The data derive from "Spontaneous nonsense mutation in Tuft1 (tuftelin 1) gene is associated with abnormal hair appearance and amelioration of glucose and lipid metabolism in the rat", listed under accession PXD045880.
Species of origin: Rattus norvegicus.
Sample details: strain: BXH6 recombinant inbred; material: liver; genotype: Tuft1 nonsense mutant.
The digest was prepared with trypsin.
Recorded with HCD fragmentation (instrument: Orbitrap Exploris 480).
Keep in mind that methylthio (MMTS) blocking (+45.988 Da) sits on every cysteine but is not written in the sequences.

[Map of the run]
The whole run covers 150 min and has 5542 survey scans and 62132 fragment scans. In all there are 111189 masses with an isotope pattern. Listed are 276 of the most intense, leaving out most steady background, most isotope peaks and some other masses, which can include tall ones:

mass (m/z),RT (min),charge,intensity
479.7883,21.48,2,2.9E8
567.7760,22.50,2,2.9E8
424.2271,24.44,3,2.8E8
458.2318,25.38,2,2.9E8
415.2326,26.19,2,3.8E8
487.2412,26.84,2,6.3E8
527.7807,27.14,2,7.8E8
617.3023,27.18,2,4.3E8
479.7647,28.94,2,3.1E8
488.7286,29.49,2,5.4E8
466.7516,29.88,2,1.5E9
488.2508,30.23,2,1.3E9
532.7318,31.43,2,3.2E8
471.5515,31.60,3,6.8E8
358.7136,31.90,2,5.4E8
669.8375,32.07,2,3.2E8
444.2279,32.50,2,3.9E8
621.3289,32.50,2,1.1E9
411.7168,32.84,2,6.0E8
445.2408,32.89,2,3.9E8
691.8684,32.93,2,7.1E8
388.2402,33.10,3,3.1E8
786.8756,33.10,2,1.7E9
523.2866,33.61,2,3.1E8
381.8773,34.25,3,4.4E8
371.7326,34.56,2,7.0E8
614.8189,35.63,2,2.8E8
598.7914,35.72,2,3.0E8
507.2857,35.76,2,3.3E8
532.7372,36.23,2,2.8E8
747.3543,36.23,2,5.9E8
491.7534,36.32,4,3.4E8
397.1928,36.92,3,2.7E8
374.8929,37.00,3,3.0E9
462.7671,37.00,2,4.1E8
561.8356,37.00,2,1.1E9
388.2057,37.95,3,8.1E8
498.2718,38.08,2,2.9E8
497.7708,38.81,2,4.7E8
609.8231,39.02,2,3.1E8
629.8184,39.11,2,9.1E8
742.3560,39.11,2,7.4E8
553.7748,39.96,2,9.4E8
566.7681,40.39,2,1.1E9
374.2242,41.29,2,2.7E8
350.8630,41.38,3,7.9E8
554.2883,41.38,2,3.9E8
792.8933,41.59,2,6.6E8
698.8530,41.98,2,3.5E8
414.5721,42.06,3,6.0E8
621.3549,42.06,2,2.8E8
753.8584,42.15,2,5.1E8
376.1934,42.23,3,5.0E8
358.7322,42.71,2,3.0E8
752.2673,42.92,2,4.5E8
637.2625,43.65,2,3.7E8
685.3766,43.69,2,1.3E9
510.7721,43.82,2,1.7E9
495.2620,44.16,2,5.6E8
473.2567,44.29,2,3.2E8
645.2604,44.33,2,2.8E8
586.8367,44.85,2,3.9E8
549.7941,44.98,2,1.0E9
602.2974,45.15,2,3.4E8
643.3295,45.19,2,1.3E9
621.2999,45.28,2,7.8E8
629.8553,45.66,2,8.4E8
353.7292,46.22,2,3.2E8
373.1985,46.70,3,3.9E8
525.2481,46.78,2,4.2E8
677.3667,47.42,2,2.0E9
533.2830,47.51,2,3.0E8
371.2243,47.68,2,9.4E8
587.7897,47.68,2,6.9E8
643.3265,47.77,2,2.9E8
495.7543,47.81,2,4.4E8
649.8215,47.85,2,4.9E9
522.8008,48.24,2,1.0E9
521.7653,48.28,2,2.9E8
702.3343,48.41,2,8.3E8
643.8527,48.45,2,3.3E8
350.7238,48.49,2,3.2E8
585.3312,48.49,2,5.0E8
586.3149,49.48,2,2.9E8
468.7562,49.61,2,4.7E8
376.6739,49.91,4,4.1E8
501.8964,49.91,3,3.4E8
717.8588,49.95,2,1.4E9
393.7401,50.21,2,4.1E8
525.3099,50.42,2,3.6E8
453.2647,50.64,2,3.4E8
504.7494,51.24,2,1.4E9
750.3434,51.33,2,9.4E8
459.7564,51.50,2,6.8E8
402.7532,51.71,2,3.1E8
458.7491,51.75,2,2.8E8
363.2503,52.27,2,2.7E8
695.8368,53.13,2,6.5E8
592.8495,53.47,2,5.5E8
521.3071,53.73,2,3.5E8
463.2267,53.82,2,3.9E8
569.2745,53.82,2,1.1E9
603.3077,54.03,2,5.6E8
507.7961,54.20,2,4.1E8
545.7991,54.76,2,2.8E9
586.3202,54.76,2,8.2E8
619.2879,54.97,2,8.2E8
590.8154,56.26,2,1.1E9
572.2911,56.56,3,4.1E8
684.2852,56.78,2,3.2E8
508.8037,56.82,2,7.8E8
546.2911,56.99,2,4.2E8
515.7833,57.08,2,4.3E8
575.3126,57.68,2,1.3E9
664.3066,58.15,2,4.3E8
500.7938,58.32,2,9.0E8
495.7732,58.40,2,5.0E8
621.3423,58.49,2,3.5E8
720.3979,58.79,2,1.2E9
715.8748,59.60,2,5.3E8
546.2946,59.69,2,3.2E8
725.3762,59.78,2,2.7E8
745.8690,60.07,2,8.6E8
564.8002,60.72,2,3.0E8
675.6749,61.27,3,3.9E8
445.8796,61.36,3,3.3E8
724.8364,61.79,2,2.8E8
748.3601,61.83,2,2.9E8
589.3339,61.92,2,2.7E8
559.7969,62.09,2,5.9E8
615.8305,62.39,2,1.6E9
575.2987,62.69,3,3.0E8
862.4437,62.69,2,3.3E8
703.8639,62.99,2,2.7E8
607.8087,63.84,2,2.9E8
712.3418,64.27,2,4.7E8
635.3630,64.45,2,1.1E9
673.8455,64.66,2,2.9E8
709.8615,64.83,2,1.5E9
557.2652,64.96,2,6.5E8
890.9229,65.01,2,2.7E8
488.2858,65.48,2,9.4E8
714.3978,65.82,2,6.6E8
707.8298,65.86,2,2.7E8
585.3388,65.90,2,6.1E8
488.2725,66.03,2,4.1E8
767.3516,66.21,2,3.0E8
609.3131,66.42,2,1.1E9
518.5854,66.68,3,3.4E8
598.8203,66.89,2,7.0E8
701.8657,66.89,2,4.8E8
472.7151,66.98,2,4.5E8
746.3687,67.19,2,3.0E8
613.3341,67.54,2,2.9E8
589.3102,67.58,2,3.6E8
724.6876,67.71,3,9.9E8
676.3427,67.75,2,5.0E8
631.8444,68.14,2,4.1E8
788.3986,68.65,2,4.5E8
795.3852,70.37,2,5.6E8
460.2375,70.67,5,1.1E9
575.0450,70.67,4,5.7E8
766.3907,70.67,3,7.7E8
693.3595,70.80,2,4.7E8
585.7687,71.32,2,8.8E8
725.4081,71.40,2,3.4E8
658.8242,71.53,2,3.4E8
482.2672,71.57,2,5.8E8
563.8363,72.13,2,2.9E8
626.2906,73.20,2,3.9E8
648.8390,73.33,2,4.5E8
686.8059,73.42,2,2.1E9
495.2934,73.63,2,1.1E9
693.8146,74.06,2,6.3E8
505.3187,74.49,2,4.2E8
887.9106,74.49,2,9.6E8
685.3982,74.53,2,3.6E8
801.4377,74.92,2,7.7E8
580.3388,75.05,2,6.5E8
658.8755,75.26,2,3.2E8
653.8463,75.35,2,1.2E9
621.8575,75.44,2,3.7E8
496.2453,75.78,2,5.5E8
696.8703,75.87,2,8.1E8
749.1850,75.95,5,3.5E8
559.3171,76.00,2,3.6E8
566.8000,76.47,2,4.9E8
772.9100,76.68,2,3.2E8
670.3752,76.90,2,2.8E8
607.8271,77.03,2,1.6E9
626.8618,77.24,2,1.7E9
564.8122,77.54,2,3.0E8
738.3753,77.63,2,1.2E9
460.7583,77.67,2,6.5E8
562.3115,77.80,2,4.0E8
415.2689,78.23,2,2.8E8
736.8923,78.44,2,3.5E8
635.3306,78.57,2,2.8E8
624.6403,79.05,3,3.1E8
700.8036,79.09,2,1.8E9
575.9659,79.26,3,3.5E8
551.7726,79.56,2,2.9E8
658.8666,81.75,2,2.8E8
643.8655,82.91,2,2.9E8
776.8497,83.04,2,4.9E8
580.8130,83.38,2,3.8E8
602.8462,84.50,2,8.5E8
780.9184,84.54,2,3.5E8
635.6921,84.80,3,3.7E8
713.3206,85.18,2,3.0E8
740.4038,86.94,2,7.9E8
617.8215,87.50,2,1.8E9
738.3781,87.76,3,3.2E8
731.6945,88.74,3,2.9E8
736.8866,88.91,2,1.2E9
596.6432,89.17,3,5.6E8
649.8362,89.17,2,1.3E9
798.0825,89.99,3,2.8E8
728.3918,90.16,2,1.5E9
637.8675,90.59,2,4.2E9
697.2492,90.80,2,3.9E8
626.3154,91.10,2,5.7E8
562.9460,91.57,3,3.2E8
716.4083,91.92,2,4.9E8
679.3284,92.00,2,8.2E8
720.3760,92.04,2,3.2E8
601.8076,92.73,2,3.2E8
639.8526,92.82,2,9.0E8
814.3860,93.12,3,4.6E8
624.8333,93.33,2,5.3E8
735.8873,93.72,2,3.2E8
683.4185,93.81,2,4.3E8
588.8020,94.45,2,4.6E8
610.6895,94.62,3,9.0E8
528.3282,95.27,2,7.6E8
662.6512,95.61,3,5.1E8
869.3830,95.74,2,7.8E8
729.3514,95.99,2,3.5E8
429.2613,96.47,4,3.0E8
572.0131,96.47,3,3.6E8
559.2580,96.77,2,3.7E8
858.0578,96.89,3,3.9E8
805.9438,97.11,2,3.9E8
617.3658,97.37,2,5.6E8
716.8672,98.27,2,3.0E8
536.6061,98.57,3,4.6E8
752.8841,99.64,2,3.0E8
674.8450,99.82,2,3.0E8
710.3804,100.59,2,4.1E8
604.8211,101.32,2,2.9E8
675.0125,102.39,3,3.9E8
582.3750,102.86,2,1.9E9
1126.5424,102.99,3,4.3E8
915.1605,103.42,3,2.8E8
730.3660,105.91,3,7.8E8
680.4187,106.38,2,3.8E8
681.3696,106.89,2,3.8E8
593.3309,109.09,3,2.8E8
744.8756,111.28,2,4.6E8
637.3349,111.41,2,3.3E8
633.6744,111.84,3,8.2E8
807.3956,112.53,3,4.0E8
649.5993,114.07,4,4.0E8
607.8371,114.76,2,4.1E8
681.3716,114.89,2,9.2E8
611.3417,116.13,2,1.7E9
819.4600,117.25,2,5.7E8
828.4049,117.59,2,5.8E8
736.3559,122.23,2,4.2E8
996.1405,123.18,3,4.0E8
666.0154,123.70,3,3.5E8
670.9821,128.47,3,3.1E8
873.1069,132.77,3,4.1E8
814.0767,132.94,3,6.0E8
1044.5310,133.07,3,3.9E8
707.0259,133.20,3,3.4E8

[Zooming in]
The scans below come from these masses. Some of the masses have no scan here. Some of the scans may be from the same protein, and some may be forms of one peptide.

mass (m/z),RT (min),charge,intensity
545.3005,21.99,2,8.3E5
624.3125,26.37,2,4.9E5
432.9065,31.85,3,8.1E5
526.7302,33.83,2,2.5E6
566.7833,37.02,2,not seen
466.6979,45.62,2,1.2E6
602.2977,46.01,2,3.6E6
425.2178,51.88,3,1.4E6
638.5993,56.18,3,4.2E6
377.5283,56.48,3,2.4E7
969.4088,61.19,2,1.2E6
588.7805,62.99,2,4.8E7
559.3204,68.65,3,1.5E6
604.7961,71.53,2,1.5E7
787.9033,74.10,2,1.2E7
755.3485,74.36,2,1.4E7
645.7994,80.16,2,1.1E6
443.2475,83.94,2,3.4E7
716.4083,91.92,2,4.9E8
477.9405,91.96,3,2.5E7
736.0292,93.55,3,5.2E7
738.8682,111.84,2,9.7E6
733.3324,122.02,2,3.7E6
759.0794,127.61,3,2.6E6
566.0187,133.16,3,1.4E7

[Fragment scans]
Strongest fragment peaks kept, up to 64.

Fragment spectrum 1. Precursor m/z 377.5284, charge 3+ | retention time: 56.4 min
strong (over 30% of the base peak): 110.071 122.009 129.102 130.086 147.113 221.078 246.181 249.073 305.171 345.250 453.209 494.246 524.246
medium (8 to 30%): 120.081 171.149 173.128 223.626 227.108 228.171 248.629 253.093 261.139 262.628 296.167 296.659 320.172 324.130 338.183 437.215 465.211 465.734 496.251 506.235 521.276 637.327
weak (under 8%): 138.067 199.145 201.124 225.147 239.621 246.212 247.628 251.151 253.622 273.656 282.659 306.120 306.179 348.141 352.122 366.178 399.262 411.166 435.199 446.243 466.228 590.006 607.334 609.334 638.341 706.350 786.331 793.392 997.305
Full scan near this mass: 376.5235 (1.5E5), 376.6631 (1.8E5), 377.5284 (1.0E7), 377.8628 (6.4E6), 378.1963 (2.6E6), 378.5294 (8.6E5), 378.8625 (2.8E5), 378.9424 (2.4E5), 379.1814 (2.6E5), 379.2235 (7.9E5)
Sequence: SLHDALCVVK, very high, 99%
From: T-complex protein 1 subunit alpha (Tcp1, P28480)
Matched peaks: [(524.246, "b5"), (494.246, "y4"), (147.113, "y1"), (246.181, "y2"), (453.209, "b4"), (129.102, "y1-18"), (249.073, "int CV"), (130.086, "y1-17"), (221.078, "int CV-28"), (110.071, "immonium H"), (345.250, "y3"), (637.327, "b6"), (496.251, "a5"), (253.093, "int HD"), (324.130, "int HDA"), (338.183, "b3"), (506.235, "b5-18"), (173.128, "y3^2+"), (171.149, "int VV-28"), (228.171, "y2-18"), (465.734, "y8^2+"), (262.628, "b5^2+"), (437.215, "int LHDA"), (227.108, "b4^2+"), (320.172, "b3-18"), (609.334, "a6"), (251.151, "int LH"), (435.199, "b4-18"), (199.145, "int VV"), (786.331, "b7"), (607.334, "y5"), (348.141, "int CVV"), (793.392, "y7"), (366.178, "int LHD"), (247.628, "y4^2+"), (201.124, "b2"), (253.622, "b5-18^2+")]

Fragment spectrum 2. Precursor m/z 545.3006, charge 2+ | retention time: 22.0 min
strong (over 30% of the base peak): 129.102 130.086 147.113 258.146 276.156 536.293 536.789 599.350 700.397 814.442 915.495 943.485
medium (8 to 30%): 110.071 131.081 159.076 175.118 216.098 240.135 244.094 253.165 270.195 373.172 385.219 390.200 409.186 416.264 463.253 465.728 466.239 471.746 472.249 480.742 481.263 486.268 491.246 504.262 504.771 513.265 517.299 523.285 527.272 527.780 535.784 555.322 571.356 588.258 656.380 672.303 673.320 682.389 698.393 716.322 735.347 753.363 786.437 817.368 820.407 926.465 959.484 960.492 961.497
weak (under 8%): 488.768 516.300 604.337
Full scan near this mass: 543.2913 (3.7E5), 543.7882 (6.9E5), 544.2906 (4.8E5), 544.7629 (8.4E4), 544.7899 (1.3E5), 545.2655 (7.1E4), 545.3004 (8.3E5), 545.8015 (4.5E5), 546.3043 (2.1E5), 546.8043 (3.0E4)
Sequence: LRDTLTNEK, very high, 99%
From: Calcyclin-binding protein (Cacybp, Q6AYK6)
Matched peaks: [(147.113, "y1"), (814.442, "b7"), (943.485, "b8"), (536.789, "p-17^2+"), (129.102, "y1-18"), (130.086, "y1-17"), (536.293, "p-18^2+"), (700.397, "b6"), (599.350, "b5"), (915.495, "a8"), (258.146, "y2-18"), (276.156, "y2"), (682.389, "b6-18"), (390.200, "y3"), (373.172, "y3-17"), (253.165, "b2-17"), (472.249, "b8^2+"), (491.246, "y4"), (385.219, "b3"), (486.268, "b4"), (571.356, "a5"), (820.407, "y7"), (270.195, "b2"), (216.098, "int TN"), (926.465, "b8-17"), (244.094, "int NE"), (959.484, "y8-17"), (604.337, "y5")]

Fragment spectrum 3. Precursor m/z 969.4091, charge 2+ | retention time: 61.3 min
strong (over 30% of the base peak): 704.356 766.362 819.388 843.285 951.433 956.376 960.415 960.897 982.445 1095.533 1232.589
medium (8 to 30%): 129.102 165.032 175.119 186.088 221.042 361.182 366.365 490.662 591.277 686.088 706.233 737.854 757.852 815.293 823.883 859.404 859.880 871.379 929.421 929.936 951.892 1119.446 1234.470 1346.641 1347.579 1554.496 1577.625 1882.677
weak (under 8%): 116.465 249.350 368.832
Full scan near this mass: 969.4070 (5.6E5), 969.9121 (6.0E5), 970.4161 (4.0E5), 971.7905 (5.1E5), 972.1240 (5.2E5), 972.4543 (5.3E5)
Sequence: ACADGGANHLYDLTEGER, very high, 99%
From: Thiamine pyrophosphokinase (Tpk1, A0A9K3Y7A3)
Matched peaks: [(766.362, "y14^2+"), (982.445, "y8"), (960.897, "p-17^2+"), (1095.533, "y9"), (704.356, "y6"), (1232.589, "y10"), (960.415, "p-18^2+"), (843.285, "b9"), (819.388, "y7"), (956.376, "b10"), (175.119, "y1"), (361.182, "y3"), (1234.470, "b12"), (1346.641, "y11"), (591.277, "y5"), (823.883, "y15^2+"), (859.404, "y16^2+"), (1119.446, "b11"), (737.854, "y13^2+"), (221.042, "b2"), (815.293, "a9"), (706.233, "b8"), (1577.625, "b15"), (757.852, "y14-17^2+"), (186.088, "int AN")]

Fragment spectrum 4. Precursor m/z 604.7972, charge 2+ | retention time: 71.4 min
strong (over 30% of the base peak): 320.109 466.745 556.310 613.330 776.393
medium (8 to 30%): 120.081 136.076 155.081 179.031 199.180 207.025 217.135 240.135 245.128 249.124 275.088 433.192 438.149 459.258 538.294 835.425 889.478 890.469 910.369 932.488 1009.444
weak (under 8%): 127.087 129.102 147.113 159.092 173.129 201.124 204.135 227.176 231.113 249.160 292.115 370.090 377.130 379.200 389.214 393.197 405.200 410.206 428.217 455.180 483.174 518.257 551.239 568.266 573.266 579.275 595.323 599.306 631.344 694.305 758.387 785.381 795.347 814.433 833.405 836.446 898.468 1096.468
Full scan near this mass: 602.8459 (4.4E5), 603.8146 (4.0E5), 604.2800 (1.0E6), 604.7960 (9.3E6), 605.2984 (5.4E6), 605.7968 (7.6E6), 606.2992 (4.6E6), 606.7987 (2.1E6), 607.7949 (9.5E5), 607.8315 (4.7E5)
Sequence: GCLLYGPPGTGK, very high, 99%
From: 26S proteasome regulatory subunit 10B (Psmc6, A6KDZ6)
Matched peaks: [(613.330, "y7"), (776.393, "y8"), (320.109, "b3"), (556.310, "y6"), (889.478, "y9"), (207.025, "b2"), (459.258, "y5"), (155.081, "int GP"), (136.076, "immonium Y"), (433.192, "b4"), (199.180, "int LL-28"), (179.031, "a2"), (538.294, "y6-18"), (595.323, "y7-18"), (405.200, "a4"), (127.087, "int GP-28"), (147.113, "y1"), (129.102, "y1-18"), (227.176, "int LL"), (410.206, "int PPGTG"), (758.387, "y8-18"), (292.115, "a3"), (204.135, "y2")]

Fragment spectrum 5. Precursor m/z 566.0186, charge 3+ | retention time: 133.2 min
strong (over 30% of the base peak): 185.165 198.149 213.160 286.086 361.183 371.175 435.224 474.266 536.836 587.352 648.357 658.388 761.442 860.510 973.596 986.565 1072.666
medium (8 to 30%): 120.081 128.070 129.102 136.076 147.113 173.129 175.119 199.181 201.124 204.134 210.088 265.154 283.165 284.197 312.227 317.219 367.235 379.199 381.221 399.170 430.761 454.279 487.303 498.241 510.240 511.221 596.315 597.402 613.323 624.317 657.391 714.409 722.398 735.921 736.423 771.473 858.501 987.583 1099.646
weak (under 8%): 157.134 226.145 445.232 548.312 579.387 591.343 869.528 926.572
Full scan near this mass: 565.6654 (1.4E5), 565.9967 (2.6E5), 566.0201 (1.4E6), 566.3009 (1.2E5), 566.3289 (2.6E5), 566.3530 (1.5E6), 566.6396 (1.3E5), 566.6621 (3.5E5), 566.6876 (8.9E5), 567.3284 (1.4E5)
Sequence: LVALTVLGASLALLGER, very high, 99%
From: Serum paraoxonase/lactonase 3 (Pon3, Q68FP2)
Matched peaks: [(185.165, "a2"), (213.160, "b2"), (658.388, "y6"), (361.183, "y3"), (587.352, "y5"), (474.266, "y4"), (986.565, "y10"), (175.119, "y1"), (771.473, "y7"), (858.501, "y8"), (284.197, "b3"), (1099.646, "y11"), (597.402, "b6"), (591.343, "y12-17^2+"), (579.387, "b6-18")]

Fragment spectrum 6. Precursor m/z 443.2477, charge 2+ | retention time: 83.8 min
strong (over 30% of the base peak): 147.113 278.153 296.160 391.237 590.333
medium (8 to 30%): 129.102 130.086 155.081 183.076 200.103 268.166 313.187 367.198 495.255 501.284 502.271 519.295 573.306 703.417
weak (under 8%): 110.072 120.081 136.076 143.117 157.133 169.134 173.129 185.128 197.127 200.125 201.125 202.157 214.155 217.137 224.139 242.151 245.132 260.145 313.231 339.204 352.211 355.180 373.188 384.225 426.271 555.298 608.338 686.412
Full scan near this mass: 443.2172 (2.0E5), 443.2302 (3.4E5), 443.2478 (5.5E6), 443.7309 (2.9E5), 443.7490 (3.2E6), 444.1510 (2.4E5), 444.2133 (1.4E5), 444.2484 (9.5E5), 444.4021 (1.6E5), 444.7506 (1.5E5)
Sequence: [Gln->pyro-Glu]-QAIAQLMK, very high, 99%
From: Bile acid-CoA:amino acid N-acyltransferase (Baat, Q63276)
Matched peaks: [(590.333, "y5"), (147.113, "y1"), (296.160, "b3"), (278.153, "y2"), (391.237, "y3"), (519.295, "y4"), (268.166, "a3"), (200.103, "int AQ"), (313.187, "int IAQ"), (130.086, "y1-17"), (155.081, "a2"), (502.271, "y4-17"), (367.198, "b4"), (129.102, "y1-18"), (183.076, "b2"), (703.417, "y6"), (573.306, "y5-17"), (495.255, "b5"), (501.284, "y4-18"), (157.133, "int AI-28"), (185.128, "int AI"), (608.338, "b6"), (352.211, "y6^2+"), (384.225, "int AIAQ"), (242.151, "int QL"), (217.137, "int LM-28"), (260.145, "y2-18"), (245.132, "int LM"), (339.204, "a4"), (214.155, "int QL-28"), (373.188, "int QLM"), (426.271, "int IAQL")]

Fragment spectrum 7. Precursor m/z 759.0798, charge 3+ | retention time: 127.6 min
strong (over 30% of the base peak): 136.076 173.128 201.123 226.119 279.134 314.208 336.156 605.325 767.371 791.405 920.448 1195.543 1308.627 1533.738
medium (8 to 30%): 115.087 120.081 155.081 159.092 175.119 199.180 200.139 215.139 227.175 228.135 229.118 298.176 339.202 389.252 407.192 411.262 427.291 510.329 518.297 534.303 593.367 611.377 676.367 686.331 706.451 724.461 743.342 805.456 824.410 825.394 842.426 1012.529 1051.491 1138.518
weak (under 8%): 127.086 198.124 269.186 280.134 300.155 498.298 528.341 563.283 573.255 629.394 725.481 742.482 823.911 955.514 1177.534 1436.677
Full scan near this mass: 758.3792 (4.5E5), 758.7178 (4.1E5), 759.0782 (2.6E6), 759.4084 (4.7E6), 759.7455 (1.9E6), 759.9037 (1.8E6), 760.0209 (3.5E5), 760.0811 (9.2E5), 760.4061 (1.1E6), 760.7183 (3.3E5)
Sequence: SLLLTTIPQIGSMEWSETLR, high, 90%
From: S-methyl-5'-thioadenosine phosphorylase (Mtap, A0A0G2K583)
Matched peaks: [(1195.543, "y10"), (767.371, "y13^2+"), (791.405, "y6"), (226.119, "int PQ"), (201.123, "b2"), (314.208, "b3"), (920.448, "y7"), (173.128, "a2"), (605.325, "y5"), (1308.627, "y11"), (1533.738, "y13"), (1138.518, "y9"), (724.461, "b7-18"), (159.092, "immonium W"), (1051.491, "y8"), (339.202, "int IPQ"), (611.377, "b6-18"), (427.291, "b4"), (518.297, "y4"), (175.119, "y1"), (510.329, "b5-18"), (389.252, "y3"), (824.410, "y14^2+ 13C"), (215.139, "int LT"), (199.180, "int LL-28"), (227.175, "int LL"), (198.124, "int PQ-28"), (1177.534, "y10-18"), (823.911, "y14^2+"), (528.341, "b5"), (629.394, "b6"), (1436.677, "y12")]

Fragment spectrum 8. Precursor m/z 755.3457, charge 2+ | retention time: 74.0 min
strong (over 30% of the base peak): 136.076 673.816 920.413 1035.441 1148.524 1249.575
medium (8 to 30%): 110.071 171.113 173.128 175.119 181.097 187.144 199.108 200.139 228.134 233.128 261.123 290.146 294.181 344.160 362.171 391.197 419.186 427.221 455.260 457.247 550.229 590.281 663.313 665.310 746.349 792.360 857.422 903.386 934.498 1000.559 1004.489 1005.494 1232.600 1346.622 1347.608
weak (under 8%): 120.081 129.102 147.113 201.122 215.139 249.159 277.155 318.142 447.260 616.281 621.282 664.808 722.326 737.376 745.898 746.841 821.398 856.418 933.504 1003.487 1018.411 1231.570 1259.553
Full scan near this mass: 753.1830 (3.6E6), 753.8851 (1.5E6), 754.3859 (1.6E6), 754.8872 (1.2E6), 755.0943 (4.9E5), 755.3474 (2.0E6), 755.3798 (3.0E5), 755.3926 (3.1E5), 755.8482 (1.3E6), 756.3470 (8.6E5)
Sequence: YPTIDQELMEDR, very high, 99%
From: All-trans-retinol dehydrogenase [NAD(+)] ADH4 (Adh4, Q64563)
Matched peaks: [(1035.441, "y8"), (673.816, "y11^2+"), (1249.575, "y10"), (136.076, "immonium Y"), (1148.524, "y9"), (920.413, "y7"), (233.128, "a2"), (261.123, "b2"), (175.119, "y1"), (792.360, "y6"), (362.171, "b3"), (663.313, "y5"), (199.108, "int PT"), (550.229, "y4"), (290.146, "y2"), (187.144, "int TI-28"), (427.221, "int PTID"), (746.349, "p-18^2+"), (1346.622, "y11"), (344.160, "b3-18"), (171.113, "int PT-28"), (419.186, "y3"), (590.281, "b5"), (665.310, "y11-18^2+ 13C"), (457.247, "b4-18"), (181.097, "int PT-18"), (903.386, "y7-17"), (1231.570, "y10-18"), (215.139, "int TI"), (746.841, "p-17^2+"), (664.808, "y11-18^2+"), (616.281, "y10-18^2+"), (1018.411, "y8-17")]

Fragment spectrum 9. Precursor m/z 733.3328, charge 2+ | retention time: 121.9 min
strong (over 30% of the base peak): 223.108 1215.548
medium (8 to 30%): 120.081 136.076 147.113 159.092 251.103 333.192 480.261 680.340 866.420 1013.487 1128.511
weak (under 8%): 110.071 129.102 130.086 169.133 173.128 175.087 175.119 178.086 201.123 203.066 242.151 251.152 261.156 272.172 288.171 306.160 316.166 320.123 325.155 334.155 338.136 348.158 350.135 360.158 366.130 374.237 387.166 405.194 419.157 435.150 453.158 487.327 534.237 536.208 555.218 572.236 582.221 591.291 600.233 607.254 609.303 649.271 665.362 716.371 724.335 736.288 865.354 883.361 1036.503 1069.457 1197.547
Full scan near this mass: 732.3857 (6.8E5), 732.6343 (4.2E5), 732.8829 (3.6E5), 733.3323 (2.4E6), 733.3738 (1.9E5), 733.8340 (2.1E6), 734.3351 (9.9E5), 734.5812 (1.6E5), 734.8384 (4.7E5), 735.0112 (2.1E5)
Sequence: SYSDFWAEFWK, high, 90%
From: Acetoacetyl-CoA synthetase (Aacs, Q9JMI1)
Matched peaks: [(223.108, "a2"), (1215.548, "y9"), (251.103, "b2"), (866.420, "y6"), (680.340, "y5"), (136.076, "immonium Y"), (480.261, "y3"), (120.081, "immonium F"), (1013.487, "y7"), (1128.511, "y8"), (333.192, "y2"), (147.113, "y1"), (159.092, "immonium W"), (609.303, "y4"), (130.086, "y1-17"), (129.102, "y1-18"), (334.155, "int FW"), (534.237, "int FWAE"), (453.158, "b4"), (435.150, "b4-18"), (338.136, "b3"), (350.135, "int SDF"), (203.066, "int SD"), (306.160, "int FW-28"), (591.291, "y4-18"), (320.123, "b3-18"), (387.166, "int WAE"), (582.221, "b5-18"), (572.236, "a5"), (348.158, "int AEF"), (316.166, "y2-17"), (366.130, "int YSD"), (600.233, "b5"), (405.194, "int FWA")]

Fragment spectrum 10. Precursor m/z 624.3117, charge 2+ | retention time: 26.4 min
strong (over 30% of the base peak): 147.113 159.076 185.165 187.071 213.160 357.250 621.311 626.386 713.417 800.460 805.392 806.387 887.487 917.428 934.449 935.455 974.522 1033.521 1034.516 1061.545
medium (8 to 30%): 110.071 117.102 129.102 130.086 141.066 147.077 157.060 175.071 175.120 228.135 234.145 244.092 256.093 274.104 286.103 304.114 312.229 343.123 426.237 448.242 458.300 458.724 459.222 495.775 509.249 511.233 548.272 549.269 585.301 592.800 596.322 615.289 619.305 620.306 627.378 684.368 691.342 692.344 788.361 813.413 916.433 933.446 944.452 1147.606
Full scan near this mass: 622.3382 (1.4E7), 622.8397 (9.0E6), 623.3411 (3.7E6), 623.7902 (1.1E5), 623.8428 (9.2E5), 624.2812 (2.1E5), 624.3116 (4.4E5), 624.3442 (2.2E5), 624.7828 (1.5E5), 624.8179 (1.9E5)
Sequence: GESSSSSPATPIK, very high, 99%
From: Golgin A3 (Golga3, D3ZLD5)
Matched peaks: [(357.250, "y3"), (187.071, "b2"), (626.386, "y6"), (887.487, "y9"), (159.076, "a2"), (800.460, "y8"), (713.417, "y7"), (1061.545, "y11"), (974.522, "y10"), (147.113, "y1"), (129.102, "y1-18"), (274.104, "b3"), (286.103, "int ESS-18"), (304.114, "int ESS"), (256.093, "b3-18"), (343.123, "b4-18"), (130.086, "y1-17"), (458.300, "y4")]

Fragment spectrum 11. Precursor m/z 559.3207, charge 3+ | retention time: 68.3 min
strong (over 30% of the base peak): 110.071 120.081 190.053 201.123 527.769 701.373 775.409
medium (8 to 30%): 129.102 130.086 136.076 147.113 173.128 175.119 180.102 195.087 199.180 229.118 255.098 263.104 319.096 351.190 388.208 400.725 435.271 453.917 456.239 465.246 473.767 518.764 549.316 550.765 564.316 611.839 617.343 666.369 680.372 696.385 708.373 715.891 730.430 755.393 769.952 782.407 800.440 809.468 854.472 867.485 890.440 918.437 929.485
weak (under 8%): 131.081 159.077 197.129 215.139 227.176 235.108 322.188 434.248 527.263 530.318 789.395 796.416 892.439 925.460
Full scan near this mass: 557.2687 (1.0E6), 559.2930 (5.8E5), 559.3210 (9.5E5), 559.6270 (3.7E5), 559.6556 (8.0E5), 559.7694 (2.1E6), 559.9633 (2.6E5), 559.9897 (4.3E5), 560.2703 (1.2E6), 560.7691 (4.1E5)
Sequence: HGILQFLHIYHAVK, very high, 99%
From: Glutamate--cysteine ligase catalytic subunit (Gclc, P19468)
Matched peaks: [(110.071, "immonium H"), (120.081, "immonium F"), (147.113, "y1"), (564.316, "y9^2+"), (129.102, "y1-18"), (549.316, "b5"), (130.086, "y1-17"), (680.372, "b11^2+"), (715.891, "b12^2+"), (473.767, "b8^2+"), (136.076, "immonium Y"), (867.485, "y7"), (696.385, "b6"), (617.343, "y5"), (195.087, "b2"), (809.468, "b7"), (611.839, "b10^2+"), (769.952, "y13^2+"), (730.430, "y6"), (434.248, "y7^2+")]

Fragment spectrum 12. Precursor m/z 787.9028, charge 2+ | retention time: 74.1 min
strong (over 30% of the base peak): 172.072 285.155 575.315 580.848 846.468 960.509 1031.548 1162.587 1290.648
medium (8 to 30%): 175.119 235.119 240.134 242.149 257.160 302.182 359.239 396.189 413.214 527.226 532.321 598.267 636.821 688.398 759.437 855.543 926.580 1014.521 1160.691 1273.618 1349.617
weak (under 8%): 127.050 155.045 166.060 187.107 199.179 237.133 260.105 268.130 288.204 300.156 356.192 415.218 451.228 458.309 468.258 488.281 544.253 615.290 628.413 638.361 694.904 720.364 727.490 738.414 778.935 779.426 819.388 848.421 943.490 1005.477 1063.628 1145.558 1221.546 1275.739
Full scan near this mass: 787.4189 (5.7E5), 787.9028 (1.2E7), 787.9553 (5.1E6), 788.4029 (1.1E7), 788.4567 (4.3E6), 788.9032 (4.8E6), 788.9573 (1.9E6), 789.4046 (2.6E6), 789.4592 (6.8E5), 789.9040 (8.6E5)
Sequence: GNIQMANSAISEALR, very high, 99%
From: Interferon-gamma-inducible GTPase Ifgga1 protein (RGD1309362, Q4V797)
Matched peaks: [(1031.548, "y10"), (1162.587, "y11"), (960.509, "y9"), (172.072, "b2"), (575.315, "y5"), (1290.648, "y12"), (285.155, "b3"), (846.468, "y8"), (759.437, "y7"), (688.398, "y6"), (242.149, "int IQ"), (175.119, "y1"), (636.821, "y12-18^2+"), (1273.618, "y12-17"), (413.214, "b4"), (257.160, "a3"), (527.226, "b5-17"), (1014.521, "y10-17"), (598.267, "b6-17"), (359.239, "y3"), (396.189, "b4-17"), (288.204, "y2"), (544.253, "b5"), (1145.558, "y11-17"), (943.490, "y9-17"), (488.281, "y4"), (615.290, "b6"), (356.192, "int NIQ"), (260.105, "int QM"), (155.045, "b2-17"), (268.130, "b3-17")]
Further peaks fit a co-eluting peptide: VSLDPHAQVAVGILR (2+, m/z 787.96): b2 187.107, b4 415.218, y4 458.309, y6 628.413, b7 720.364, b8 848.421, y8 855.543, y9 926.580, y11 1160.691

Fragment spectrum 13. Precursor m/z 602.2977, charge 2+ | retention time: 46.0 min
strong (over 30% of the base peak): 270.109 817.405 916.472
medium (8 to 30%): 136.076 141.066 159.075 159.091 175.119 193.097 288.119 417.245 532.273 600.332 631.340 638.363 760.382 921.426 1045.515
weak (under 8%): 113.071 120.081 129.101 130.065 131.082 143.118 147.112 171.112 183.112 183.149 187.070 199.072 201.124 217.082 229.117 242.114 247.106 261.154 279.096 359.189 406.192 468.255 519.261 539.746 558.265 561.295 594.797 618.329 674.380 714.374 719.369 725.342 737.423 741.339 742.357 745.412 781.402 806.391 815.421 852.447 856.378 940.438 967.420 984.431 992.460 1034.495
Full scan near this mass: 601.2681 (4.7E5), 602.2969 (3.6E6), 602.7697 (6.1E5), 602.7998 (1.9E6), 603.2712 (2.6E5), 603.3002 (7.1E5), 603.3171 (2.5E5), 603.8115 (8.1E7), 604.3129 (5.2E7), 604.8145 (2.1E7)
Sequence: ASEVGEVDLER, very high, 99%
From: Bile acid-CoA:amino acid N-acyltransferase (Baat, Q63276)
Matched peaks: [(817.405, "y7"), (270.109, "b3-18"), (916.472, "y8"), (288.119, "b3"), (631.340, "y5"), (159.075, "b2"), (141.066, "b2-18"), (532.273, "y4"), (760.382, "y6"), (1045.515, "y9"), (175.119, "y1"), (417.245, "y3"), (201.124, "int EV-28"), (131.082, "a2"), (199.072, "int SE-18"), (217.082, "int SE"), (187.070, "int GE"), (558.265, "y10-17^2+"), (229.117, "int EV")]

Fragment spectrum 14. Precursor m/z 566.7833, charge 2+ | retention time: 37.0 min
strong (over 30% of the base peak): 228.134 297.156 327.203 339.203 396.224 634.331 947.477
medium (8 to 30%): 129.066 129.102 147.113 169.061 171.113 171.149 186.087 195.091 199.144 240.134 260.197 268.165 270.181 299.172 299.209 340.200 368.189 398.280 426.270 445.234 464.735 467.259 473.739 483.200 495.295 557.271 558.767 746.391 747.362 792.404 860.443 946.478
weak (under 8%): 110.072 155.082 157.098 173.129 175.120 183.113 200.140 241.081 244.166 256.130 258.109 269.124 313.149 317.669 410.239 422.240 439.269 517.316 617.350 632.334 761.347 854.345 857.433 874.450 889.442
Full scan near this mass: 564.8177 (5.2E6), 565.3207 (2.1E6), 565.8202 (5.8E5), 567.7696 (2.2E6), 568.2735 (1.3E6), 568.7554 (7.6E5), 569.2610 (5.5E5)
Sequence: GQSLDDLQTR, high, 90%
From: Golgin A3 (Golga3, D3ZLD5)
Matched peaks: [(947.477, "y8"), (747.362, "y6"), (368.189, "b4-18"), (186.087, "b2"), (169.061, "b2-17"), (860.443, "y7"), (632.334, "y5"), (517.316, "y4"), (175.120, "y1")]

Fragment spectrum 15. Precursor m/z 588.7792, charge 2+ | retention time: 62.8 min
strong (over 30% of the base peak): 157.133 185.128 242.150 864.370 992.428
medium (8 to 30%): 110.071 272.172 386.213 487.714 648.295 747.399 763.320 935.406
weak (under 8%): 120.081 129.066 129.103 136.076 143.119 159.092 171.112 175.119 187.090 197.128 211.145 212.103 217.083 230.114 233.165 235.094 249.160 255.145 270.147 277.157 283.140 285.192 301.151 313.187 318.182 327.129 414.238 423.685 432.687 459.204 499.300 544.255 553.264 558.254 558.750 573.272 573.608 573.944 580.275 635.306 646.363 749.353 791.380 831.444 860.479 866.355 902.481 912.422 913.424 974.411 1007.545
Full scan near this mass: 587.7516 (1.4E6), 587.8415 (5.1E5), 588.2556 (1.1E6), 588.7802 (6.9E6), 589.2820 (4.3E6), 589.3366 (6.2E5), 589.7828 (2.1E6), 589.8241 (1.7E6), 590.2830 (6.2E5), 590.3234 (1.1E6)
Sequence: ALGATDCLNPR, very high, 99%
From: All-trans-retinol dehydrogenase [NAD(+)] ADH4 (Adh4, Q64563)
Matched peaks: [(992.428, "y9"), (157.133, "a2"), (864.370, "y7"), (242.150, "b3"), (185.128, "b2"), (763.320, "y6"), (648.295, "y5"), (272.172, "y2"), (935.406, "y8"), (487.714, "y9-18^2+"), (386.213, "y3"), (499.300, "y4"), (974.411, "y9-18"), (285.192, "a4"), (175.119, "y1"), (171.112, "int LG"), (313.187, "b4"), (217.083, "int TD"), (129.066, "int GA"), (255.145, "y2-17"), (459.204, "y8-18^2+"), (553.264, "y10^2+"), (423.685, "y7-18^2+"), (230.114, "int GAT"), (143.119, "int LG-28"), (544.255, "y10-18^2+"), (212.103, "int NP"), (414.238, "b5"), (432.687, "y7^2+")]

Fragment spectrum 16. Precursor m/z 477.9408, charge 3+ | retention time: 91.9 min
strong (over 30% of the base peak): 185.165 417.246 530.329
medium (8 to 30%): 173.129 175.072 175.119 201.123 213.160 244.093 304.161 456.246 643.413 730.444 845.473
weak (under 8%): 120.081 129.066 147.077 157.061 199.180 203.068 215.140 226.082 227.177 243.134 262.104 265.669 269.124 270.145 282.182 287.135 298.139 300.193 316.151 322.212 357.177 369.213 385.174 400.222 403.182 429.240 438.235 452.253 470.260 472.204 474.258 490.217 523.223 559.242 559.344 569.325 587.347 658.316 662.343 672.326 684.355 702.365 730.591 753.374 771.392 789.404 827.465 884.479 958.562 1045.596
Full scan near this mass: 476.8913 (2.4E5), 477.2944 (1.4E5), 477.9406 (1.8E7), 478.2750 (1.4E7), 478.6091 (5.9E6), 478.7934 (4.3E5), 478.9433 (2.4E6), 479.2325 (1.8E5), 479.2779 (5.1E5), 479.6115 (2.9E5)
Sequence: VISSSLDSLILER, very high, 99%
From: Bile acid-CoA:amino acid N-acyltransferase (Baat, Q63276)
Matched peaks: [(530.329, "y4"), (417.246, "y3"), (185.165, "a2"), (845.473, "y7"), (175.119, "y1"), (730.444, "y6"), (213.160, "b2"), (643.413, "y5"), (304.161, "y2"), (173.129, "int IS-28"), (175.072, "int SS"), (244.093, "int SSS-18"), (201.123, "int IS"), (456.246, "b5-18"), (702.365, "b7"), (199.180, "int LI-28"), (771.392, "b8-18"), (147.077, "int SS-28"), (316.151, "int SLD"), (958.562, "y8"), (1045.596, "y9"), (827.465, "y7-18"), (403.182, "int SSLD"), (474.258, "b5"), (298.139, "int SLD-18"), (789.404, "b8"), (157.061, "int SS-18"), (400.222, "y3-17"), (262.104, "int SSS"), (300.193, "b3"), (265.669, "y4^2+"), (287.135, "y2-17"), (282.182, "b3-18"), (569.325, "b6-18"), (227.177, "int LI"), (203.068, "int DS"), (369.213, "b4-18"), (559.344, "a6"), (243.134, "int LE"), (684.355, "b7-18"), (215.140, "int LE-28"), (322.212, "y5^2+"), (587.347, "b6"), (884.479, "b9-18")]

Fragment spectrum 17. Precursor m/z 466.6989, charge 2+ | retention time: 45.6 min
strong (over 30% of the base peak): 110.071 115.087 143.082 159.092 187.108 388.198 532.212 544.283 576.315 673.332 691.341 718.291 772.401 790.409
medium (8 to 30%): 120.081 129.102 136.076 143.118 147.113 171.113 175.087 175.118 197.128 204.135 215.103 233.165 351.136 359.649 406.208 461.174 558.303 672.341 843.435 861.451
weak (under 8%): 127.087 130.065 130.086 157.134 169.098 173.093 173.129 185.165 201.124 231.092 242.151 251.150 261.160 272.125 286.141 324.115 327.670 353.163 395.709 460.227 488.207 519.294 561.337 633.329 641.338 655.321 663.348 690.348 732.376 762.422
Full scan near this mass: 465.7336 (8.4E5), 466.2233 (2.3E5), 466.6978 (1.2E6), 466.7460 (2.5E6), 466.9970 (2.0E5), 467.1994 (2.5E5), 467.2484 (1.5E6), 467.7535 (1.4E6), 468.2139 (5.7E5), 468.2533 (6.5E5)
Sequence: DVWAHCR, very high, 99%
From: Secreted phosphoprotein 24 (Spp2, Q62740)
Matched peaks: [(187.108, "a2"), (159.092, "immonium W"), (718.291, "y5"), (532.212, "y4"), (110.071, "immonium H"), (359.649, "y5^2+"), (351.136, "y5-17^2+"), (461.174, "y3"), (215.103, "b2"), (175.118, "y1"), (324.115, "y2")]

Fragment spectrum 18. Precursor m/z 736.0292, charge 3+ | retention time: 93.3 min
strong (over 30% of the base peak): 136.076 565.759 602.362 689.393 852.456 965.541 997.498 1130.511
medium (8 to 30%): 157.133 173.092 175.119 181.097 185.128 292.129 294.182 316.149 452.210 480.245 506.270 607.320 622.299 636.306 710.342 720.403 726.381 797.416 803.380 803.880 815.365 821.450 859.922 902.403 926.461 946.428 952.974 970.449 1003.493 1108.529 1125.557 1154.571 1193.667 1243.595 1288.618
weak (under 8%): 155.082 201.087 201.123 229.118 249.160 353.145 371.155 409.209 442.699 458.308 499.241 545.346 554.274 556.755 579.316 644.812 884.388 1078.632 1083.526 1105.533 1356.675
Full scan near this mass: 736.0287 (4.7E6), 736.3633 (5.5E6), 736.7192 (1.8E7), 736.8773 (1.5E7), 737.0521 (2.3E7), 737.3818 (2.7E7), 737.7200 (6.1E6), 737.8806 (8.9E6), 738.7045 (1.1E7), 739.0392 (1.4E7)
Sequence: EATSVLGEHQALCTITSFPR, very high, 99%
From: Glutamate--cysteine ligase catalytic subunit (Gclc, P19468)
Matched peaks: [(607.320, "y5"), (859.922, "y15^2+"), (970.449, "y8"), (1003.493, "y18^2+"), (173.092, "a2"), (821.450, "y7"), (720.403, "y6"), (803.880, "y14^2+ 13C"), (1154.571, "y10"), (506.270, "y4"), (952.974, "y17^2+"), (803.380, "y14^2+"), (175.119, "y1"), (710.342, "y12^2+"), (1083.526, "y9"), (201.087, "b2"), (1105.533, "b11-18"), (371.155, "b4-18")]
Further peaks fit a co-eluting peptide: ALYQAEAFVADFK (2+, m/z 736.88): b2 185.128, y2 294.182, y3 409.209, y4 480.245, y5 579.316, y6 726.381, y7 797.416, y8 926.461, y9 997.498, y10 1125.557, y11 1288.618

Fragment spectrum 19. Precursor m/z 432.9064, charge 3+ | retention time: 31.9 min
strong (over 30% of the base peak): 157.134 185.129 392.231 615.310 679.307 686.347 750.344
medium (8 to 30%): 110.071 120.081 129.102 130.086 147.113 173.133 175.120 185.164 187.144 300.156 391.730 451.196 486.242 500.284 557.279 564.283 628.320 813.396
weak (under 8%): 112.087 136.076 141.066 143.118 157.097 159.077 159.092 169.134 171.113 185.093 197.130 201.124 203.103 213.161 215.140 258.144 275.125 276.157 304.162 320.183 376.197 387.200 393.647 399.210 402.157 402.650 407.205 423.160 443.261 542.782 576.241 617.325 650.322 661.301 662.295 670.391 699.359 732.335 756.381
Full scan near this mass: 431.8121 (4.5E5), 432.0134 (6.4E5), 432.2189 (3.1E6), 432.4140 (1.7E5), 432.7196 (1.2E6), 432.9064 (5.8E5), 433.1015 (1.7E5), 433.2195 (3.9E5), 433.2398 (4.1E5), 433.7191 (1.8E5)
Sequence: VLTGLGGAAASSHR, very high, 99%
From: HEAT repeat containing 5B (Heatr5b, A0ABK0LGW6)
Matched peaks: [(110.071, "immonium H"), (185.164, "a2"), (175.120, "y1"), (813.396, "y9"), (557.279, "y5"), (486.242, "y4"), (628.320, "y6"), (213.161, "b2"), (756.381, "y8"), (407.205, "y9^2+"), (699.359, "y7"), (399.210, "y3"), (542.782, "y12^2+"), (112.087, "immonium R-17")]

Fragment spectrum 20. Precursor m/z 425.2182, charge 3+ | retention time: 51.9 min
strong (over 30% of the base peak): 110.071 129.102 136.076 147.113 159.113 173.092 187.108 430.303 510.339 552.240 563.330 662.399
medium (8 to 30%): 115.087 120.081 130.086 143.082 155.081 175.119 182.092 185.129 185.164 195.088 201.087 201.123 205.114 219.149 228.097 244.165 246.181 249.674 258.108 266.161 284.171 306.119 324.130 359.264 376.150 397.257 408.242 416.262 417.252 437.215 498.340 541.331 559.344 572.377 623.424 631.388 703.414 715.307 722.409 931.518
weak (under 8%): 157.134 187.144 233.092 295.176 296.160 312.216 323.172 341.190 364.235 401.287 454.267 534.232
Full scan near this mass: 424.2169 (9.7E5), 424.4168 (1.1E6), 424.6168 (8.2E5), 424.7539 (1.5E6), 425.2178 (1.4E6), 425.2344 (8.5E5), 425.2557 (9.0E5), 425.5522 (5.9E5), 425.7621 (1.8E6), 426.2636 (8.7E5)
Sequence: HGEIDYEAIVK, very high, 99%
From: 26S proteasome regulatory subunit 10B (Psmc6, A6KDZ6)
Matched peaks: [(110.071, "immonium H"), (136.076, "immonium Y"), (552.240, "b5"), (147.113, "y1"), (129.102, "y1-18"), (430.303, "y4"), (437.215, "b4"), (246.181, "y2"), (324.130, "b3"), (559.344, "y5"), (130.086, "y1-17"), (715.307, "b6"), (195.088, "b2"), (722.409, "y6"), (306.119, "b3-18"), (541.331, "y5-18"), (359.264, "y3"), (534.232, "b5-18")]

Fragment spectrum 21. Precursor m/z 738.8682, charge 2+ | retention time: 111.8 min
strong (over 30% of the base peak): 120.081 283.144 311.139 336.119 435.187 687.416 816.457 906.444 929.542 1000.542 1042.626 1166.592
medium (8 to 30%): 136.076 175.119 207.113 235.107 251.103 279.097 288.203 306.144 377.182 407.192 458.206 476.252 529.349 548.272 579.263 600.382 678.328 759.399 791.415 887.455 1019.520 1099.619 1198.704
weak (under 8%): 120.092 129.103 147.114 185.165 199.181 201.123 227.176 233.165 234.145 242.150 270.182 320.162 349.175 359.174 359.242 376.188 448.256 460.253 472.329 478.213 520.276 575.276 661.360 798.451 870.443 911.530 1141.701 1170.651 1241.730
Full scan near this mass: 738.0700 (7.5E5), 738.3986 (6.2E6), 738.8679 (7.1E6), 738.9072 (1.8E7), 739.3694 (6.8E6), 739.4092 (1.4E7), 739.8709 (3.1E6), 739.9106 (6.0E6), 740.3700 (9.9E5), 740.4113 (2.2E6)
Sequence: FYFLDIVTEDSK, very high, 99%
From: Interferon-gamma-inducible GTPase Ifgga1 protein (RGD1309362, Q4V797)
Matched peaks: [(283.144, "a2"), (311.139, "b2"), (120.081, "immonium F"), (1166.592, "y10"), (906.444, "y8"), (136.076, "immonium Y"), (1019.520, "y9"), (678.328, "y6"), (579.263, "y5"), (458.206, "b3"), (791.415, "y7"), (129.103, "y1-18"), (376.188, "int FLD"), (234.145, "y2"), (349.175, "y3"), (478.213, "y4"), (147.114, "y1")]
Further peaks fit a co-eluting peptide: SFAAVIQALDGDIR (2+, m/z 738.40): y1 175.119, b2 235.107, y2 288.203, b3 306.144, b4 377.182, y4 460.253, b5 476.252, y5 575.276, y7 759.399, y8 887.455, y9 1000.542, y11 1170.651

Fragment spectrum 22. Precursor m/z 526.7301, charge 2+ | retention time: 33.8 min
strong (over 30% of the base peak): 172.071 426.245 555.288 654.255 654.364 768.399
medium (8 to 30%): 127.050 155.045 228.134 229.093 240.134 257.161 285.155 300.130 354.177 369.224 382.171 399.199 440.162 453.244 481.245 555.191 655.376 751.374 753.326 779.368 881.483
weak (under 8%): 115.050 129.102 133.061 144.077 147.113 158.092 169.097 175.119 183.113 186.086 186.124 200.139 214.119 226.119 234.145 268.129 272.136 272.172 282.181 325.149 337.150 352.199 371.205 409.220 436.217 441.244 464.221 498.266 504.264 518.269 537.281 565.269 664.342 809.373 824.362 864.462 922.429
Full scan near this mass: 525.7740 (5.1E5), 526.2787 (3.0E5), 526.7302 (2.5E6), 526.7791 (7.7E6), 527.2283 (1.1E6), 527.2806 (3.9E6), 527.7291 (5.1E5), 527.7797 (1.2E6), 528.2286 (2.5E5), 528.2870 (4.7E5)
Sequence: GGNAVVDGCSK, very high, 99%
From: Glutamate--cysteine ligase catalytic subunit (Gclc, P19468)
Matched peaks: [(654.255, "y6"), (753.326, "y7"), (229.093, "b3"), (382.171, "b5-17"), (300.130, "b4"), (440.162, "y4"), (555.191, "y5"), (399.199, "b5"), (481.245, "b6-17"), (498.266, "b6"), (824.362, "y8"), (272.136, "a4"), (115.050, "b2"), (129.102, "y1-18"), (234.145, "y2"), (371.205, "a5"), (147.113, "y1")]
Further peaks fit a co-eluting peptide: GNINVEGPPR (2+, m/z 526.78): b2 172.071, y1 175.119, y2 272.172, b3 285.155, y3 369.224, y4 426.245, y5 555.288, y7 768.399, y8 881.483

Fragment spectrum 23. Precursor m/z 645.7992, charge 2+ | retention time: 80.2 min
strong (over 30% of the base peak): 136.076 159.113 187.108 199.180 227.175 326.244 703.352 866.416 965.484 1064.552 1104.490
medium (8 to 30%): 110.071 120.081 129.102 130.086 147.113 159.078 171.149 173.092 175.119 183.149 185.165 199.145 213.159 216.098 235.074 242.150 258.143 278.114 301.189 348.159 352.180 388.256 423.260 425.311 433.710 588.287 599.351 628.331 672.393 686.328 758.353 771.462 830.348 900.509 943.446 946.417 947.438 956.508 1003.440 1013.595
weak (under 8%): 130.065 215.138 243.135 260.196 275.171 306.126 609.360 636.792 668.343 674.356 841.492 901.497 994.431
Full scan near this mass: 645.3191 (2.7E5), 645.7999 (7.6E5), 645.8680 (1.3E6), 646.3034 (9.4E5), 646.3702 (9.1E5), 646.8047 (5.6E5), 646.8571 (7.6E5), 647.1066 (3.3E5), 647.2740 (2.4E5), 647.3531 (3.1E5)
Sequence: SVTGGMCSVYLK, very high, 99%
From: Transcription elongation factor SPT5 (Supt5h, A0A8I5ZR84)
Matched peaks: [(159.113, "a2"), (136.076, "immonium Y"), (1104.490, "y10"), (187.108, "b2"), (1003.440, "y9"), (147.113, "y1"), (946.417, "y8"), (758.353, "y6"), (129.102, "y1-18"), (130.086, "y1-17"), (423.260, "y3"), (216.098, "int TGG"), (258.143, "int VTG"), (636.792, "p-18^2+"), (609.360, "y5"), (260.196, "y2")]

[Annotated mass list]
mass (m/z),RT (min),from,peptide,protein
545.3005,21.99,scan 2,LRDTLTNEK,Cacybp
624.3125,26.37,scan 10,GESSSSSPATPIK,Golga3
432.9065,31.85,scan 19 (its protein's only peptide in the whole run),VLTGLGGAAASSHR,Heatr5b (rests on one peptide)
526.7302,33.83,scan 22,GGNAVVDGCSK,Gclc
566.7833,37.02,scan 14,GQSLDDLQTR,Golga3
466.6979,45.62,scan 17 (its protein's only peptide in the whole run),DVWAHCR,Spp2 (rests on one peptide)
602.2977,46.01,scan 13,ASEVGEVDLER,Baat
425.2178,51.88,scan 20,HGEIDYEAIVK,Psmc6
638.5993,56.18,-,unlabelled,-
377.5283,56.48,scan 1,SLHDALCVVK,Tcp1
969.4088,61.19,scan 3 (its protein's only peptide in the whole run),ACADGGANHLYDLTEGER,Tpk1 (rests on one peptide)
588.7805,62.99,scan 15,ALGATDCLNPR,Adh4
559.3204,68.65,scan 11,HGILQFLHIYHAVK,Gclc
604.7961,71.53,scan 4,GCLLYGPPGTGK,Psmc6
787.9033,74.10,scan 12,GNIQMANSAISEALR,Interferon-gamma-inducible GTPase Ifgga1 protein (Q4V797)
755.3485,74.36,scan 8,YPTIDQELMEDR,Adh4
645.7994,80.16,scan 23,SVTGGMCSVYLK,Supt5h
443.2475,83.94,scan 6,[Gln->pyro-Glu]-QAIAQLMK,Baat
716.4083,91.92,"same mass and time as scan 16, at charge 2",VISSSLDSLILER,Baat
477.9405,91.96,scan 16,VISSSLDSLILER,Baat
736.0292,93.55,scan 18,EATSVLGEHQALCTITSFPR,Gclc
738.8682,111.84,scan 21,FYFLDIVTEDSK,Interferon-gamma-inducible GTPase Ifgga1 protein (Q4V797)
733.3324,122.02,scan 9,SYSDFWAEFWK,Aacs
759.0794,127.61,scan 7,SLLLTTIPQIGSMEWSETLR,Mtap
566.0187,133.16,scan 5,LVALTVLGASLALLGER,Pon3

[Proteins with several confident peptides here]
- Scans 4 and 20: 2 peptides of 26S proteasome regulatory subunit 10B (Psmc6, A6KDZ6). These scans cover residues 183-194 and 337-347 of its 403 residues.
- Scans 6, 13 and 16: 3 peptides of Bile acid-CoA:amino acid N-acyltransferase (Baat, Q63276). These scans cover residues 52-62, 118-130 and 339-346 of its 420 residues.
- Scans 8 and 15: 2 peptides of All-trans-retinol dehydrogenase [NAD(+)] ADH4 (Adh4, Q64563). These scans cover residues 120-131 and 239-249 of its 377 residues.
- Scans 10 and 14: 2 peptides of Golgin A3 (Golga3, D3ZLD5). These scans cover residues 733-742 and 1382-1394 of its 1487 residues.
- Scans 11, 18 and 22: 3 peptides of Glutamate--cysteine ligase catalytic subunit (Gclc, P19468). These scans cover residues 25-38, 130-149 and 493-503 of its 637 residues.
- Scans 12 and 21: 2 peptides of Interferon-gamma-inducible GTPase Ifgga1 protein (RGD1309362, Q4V797). These scans cover residues 48-62 and 391-402 of its 417 residues.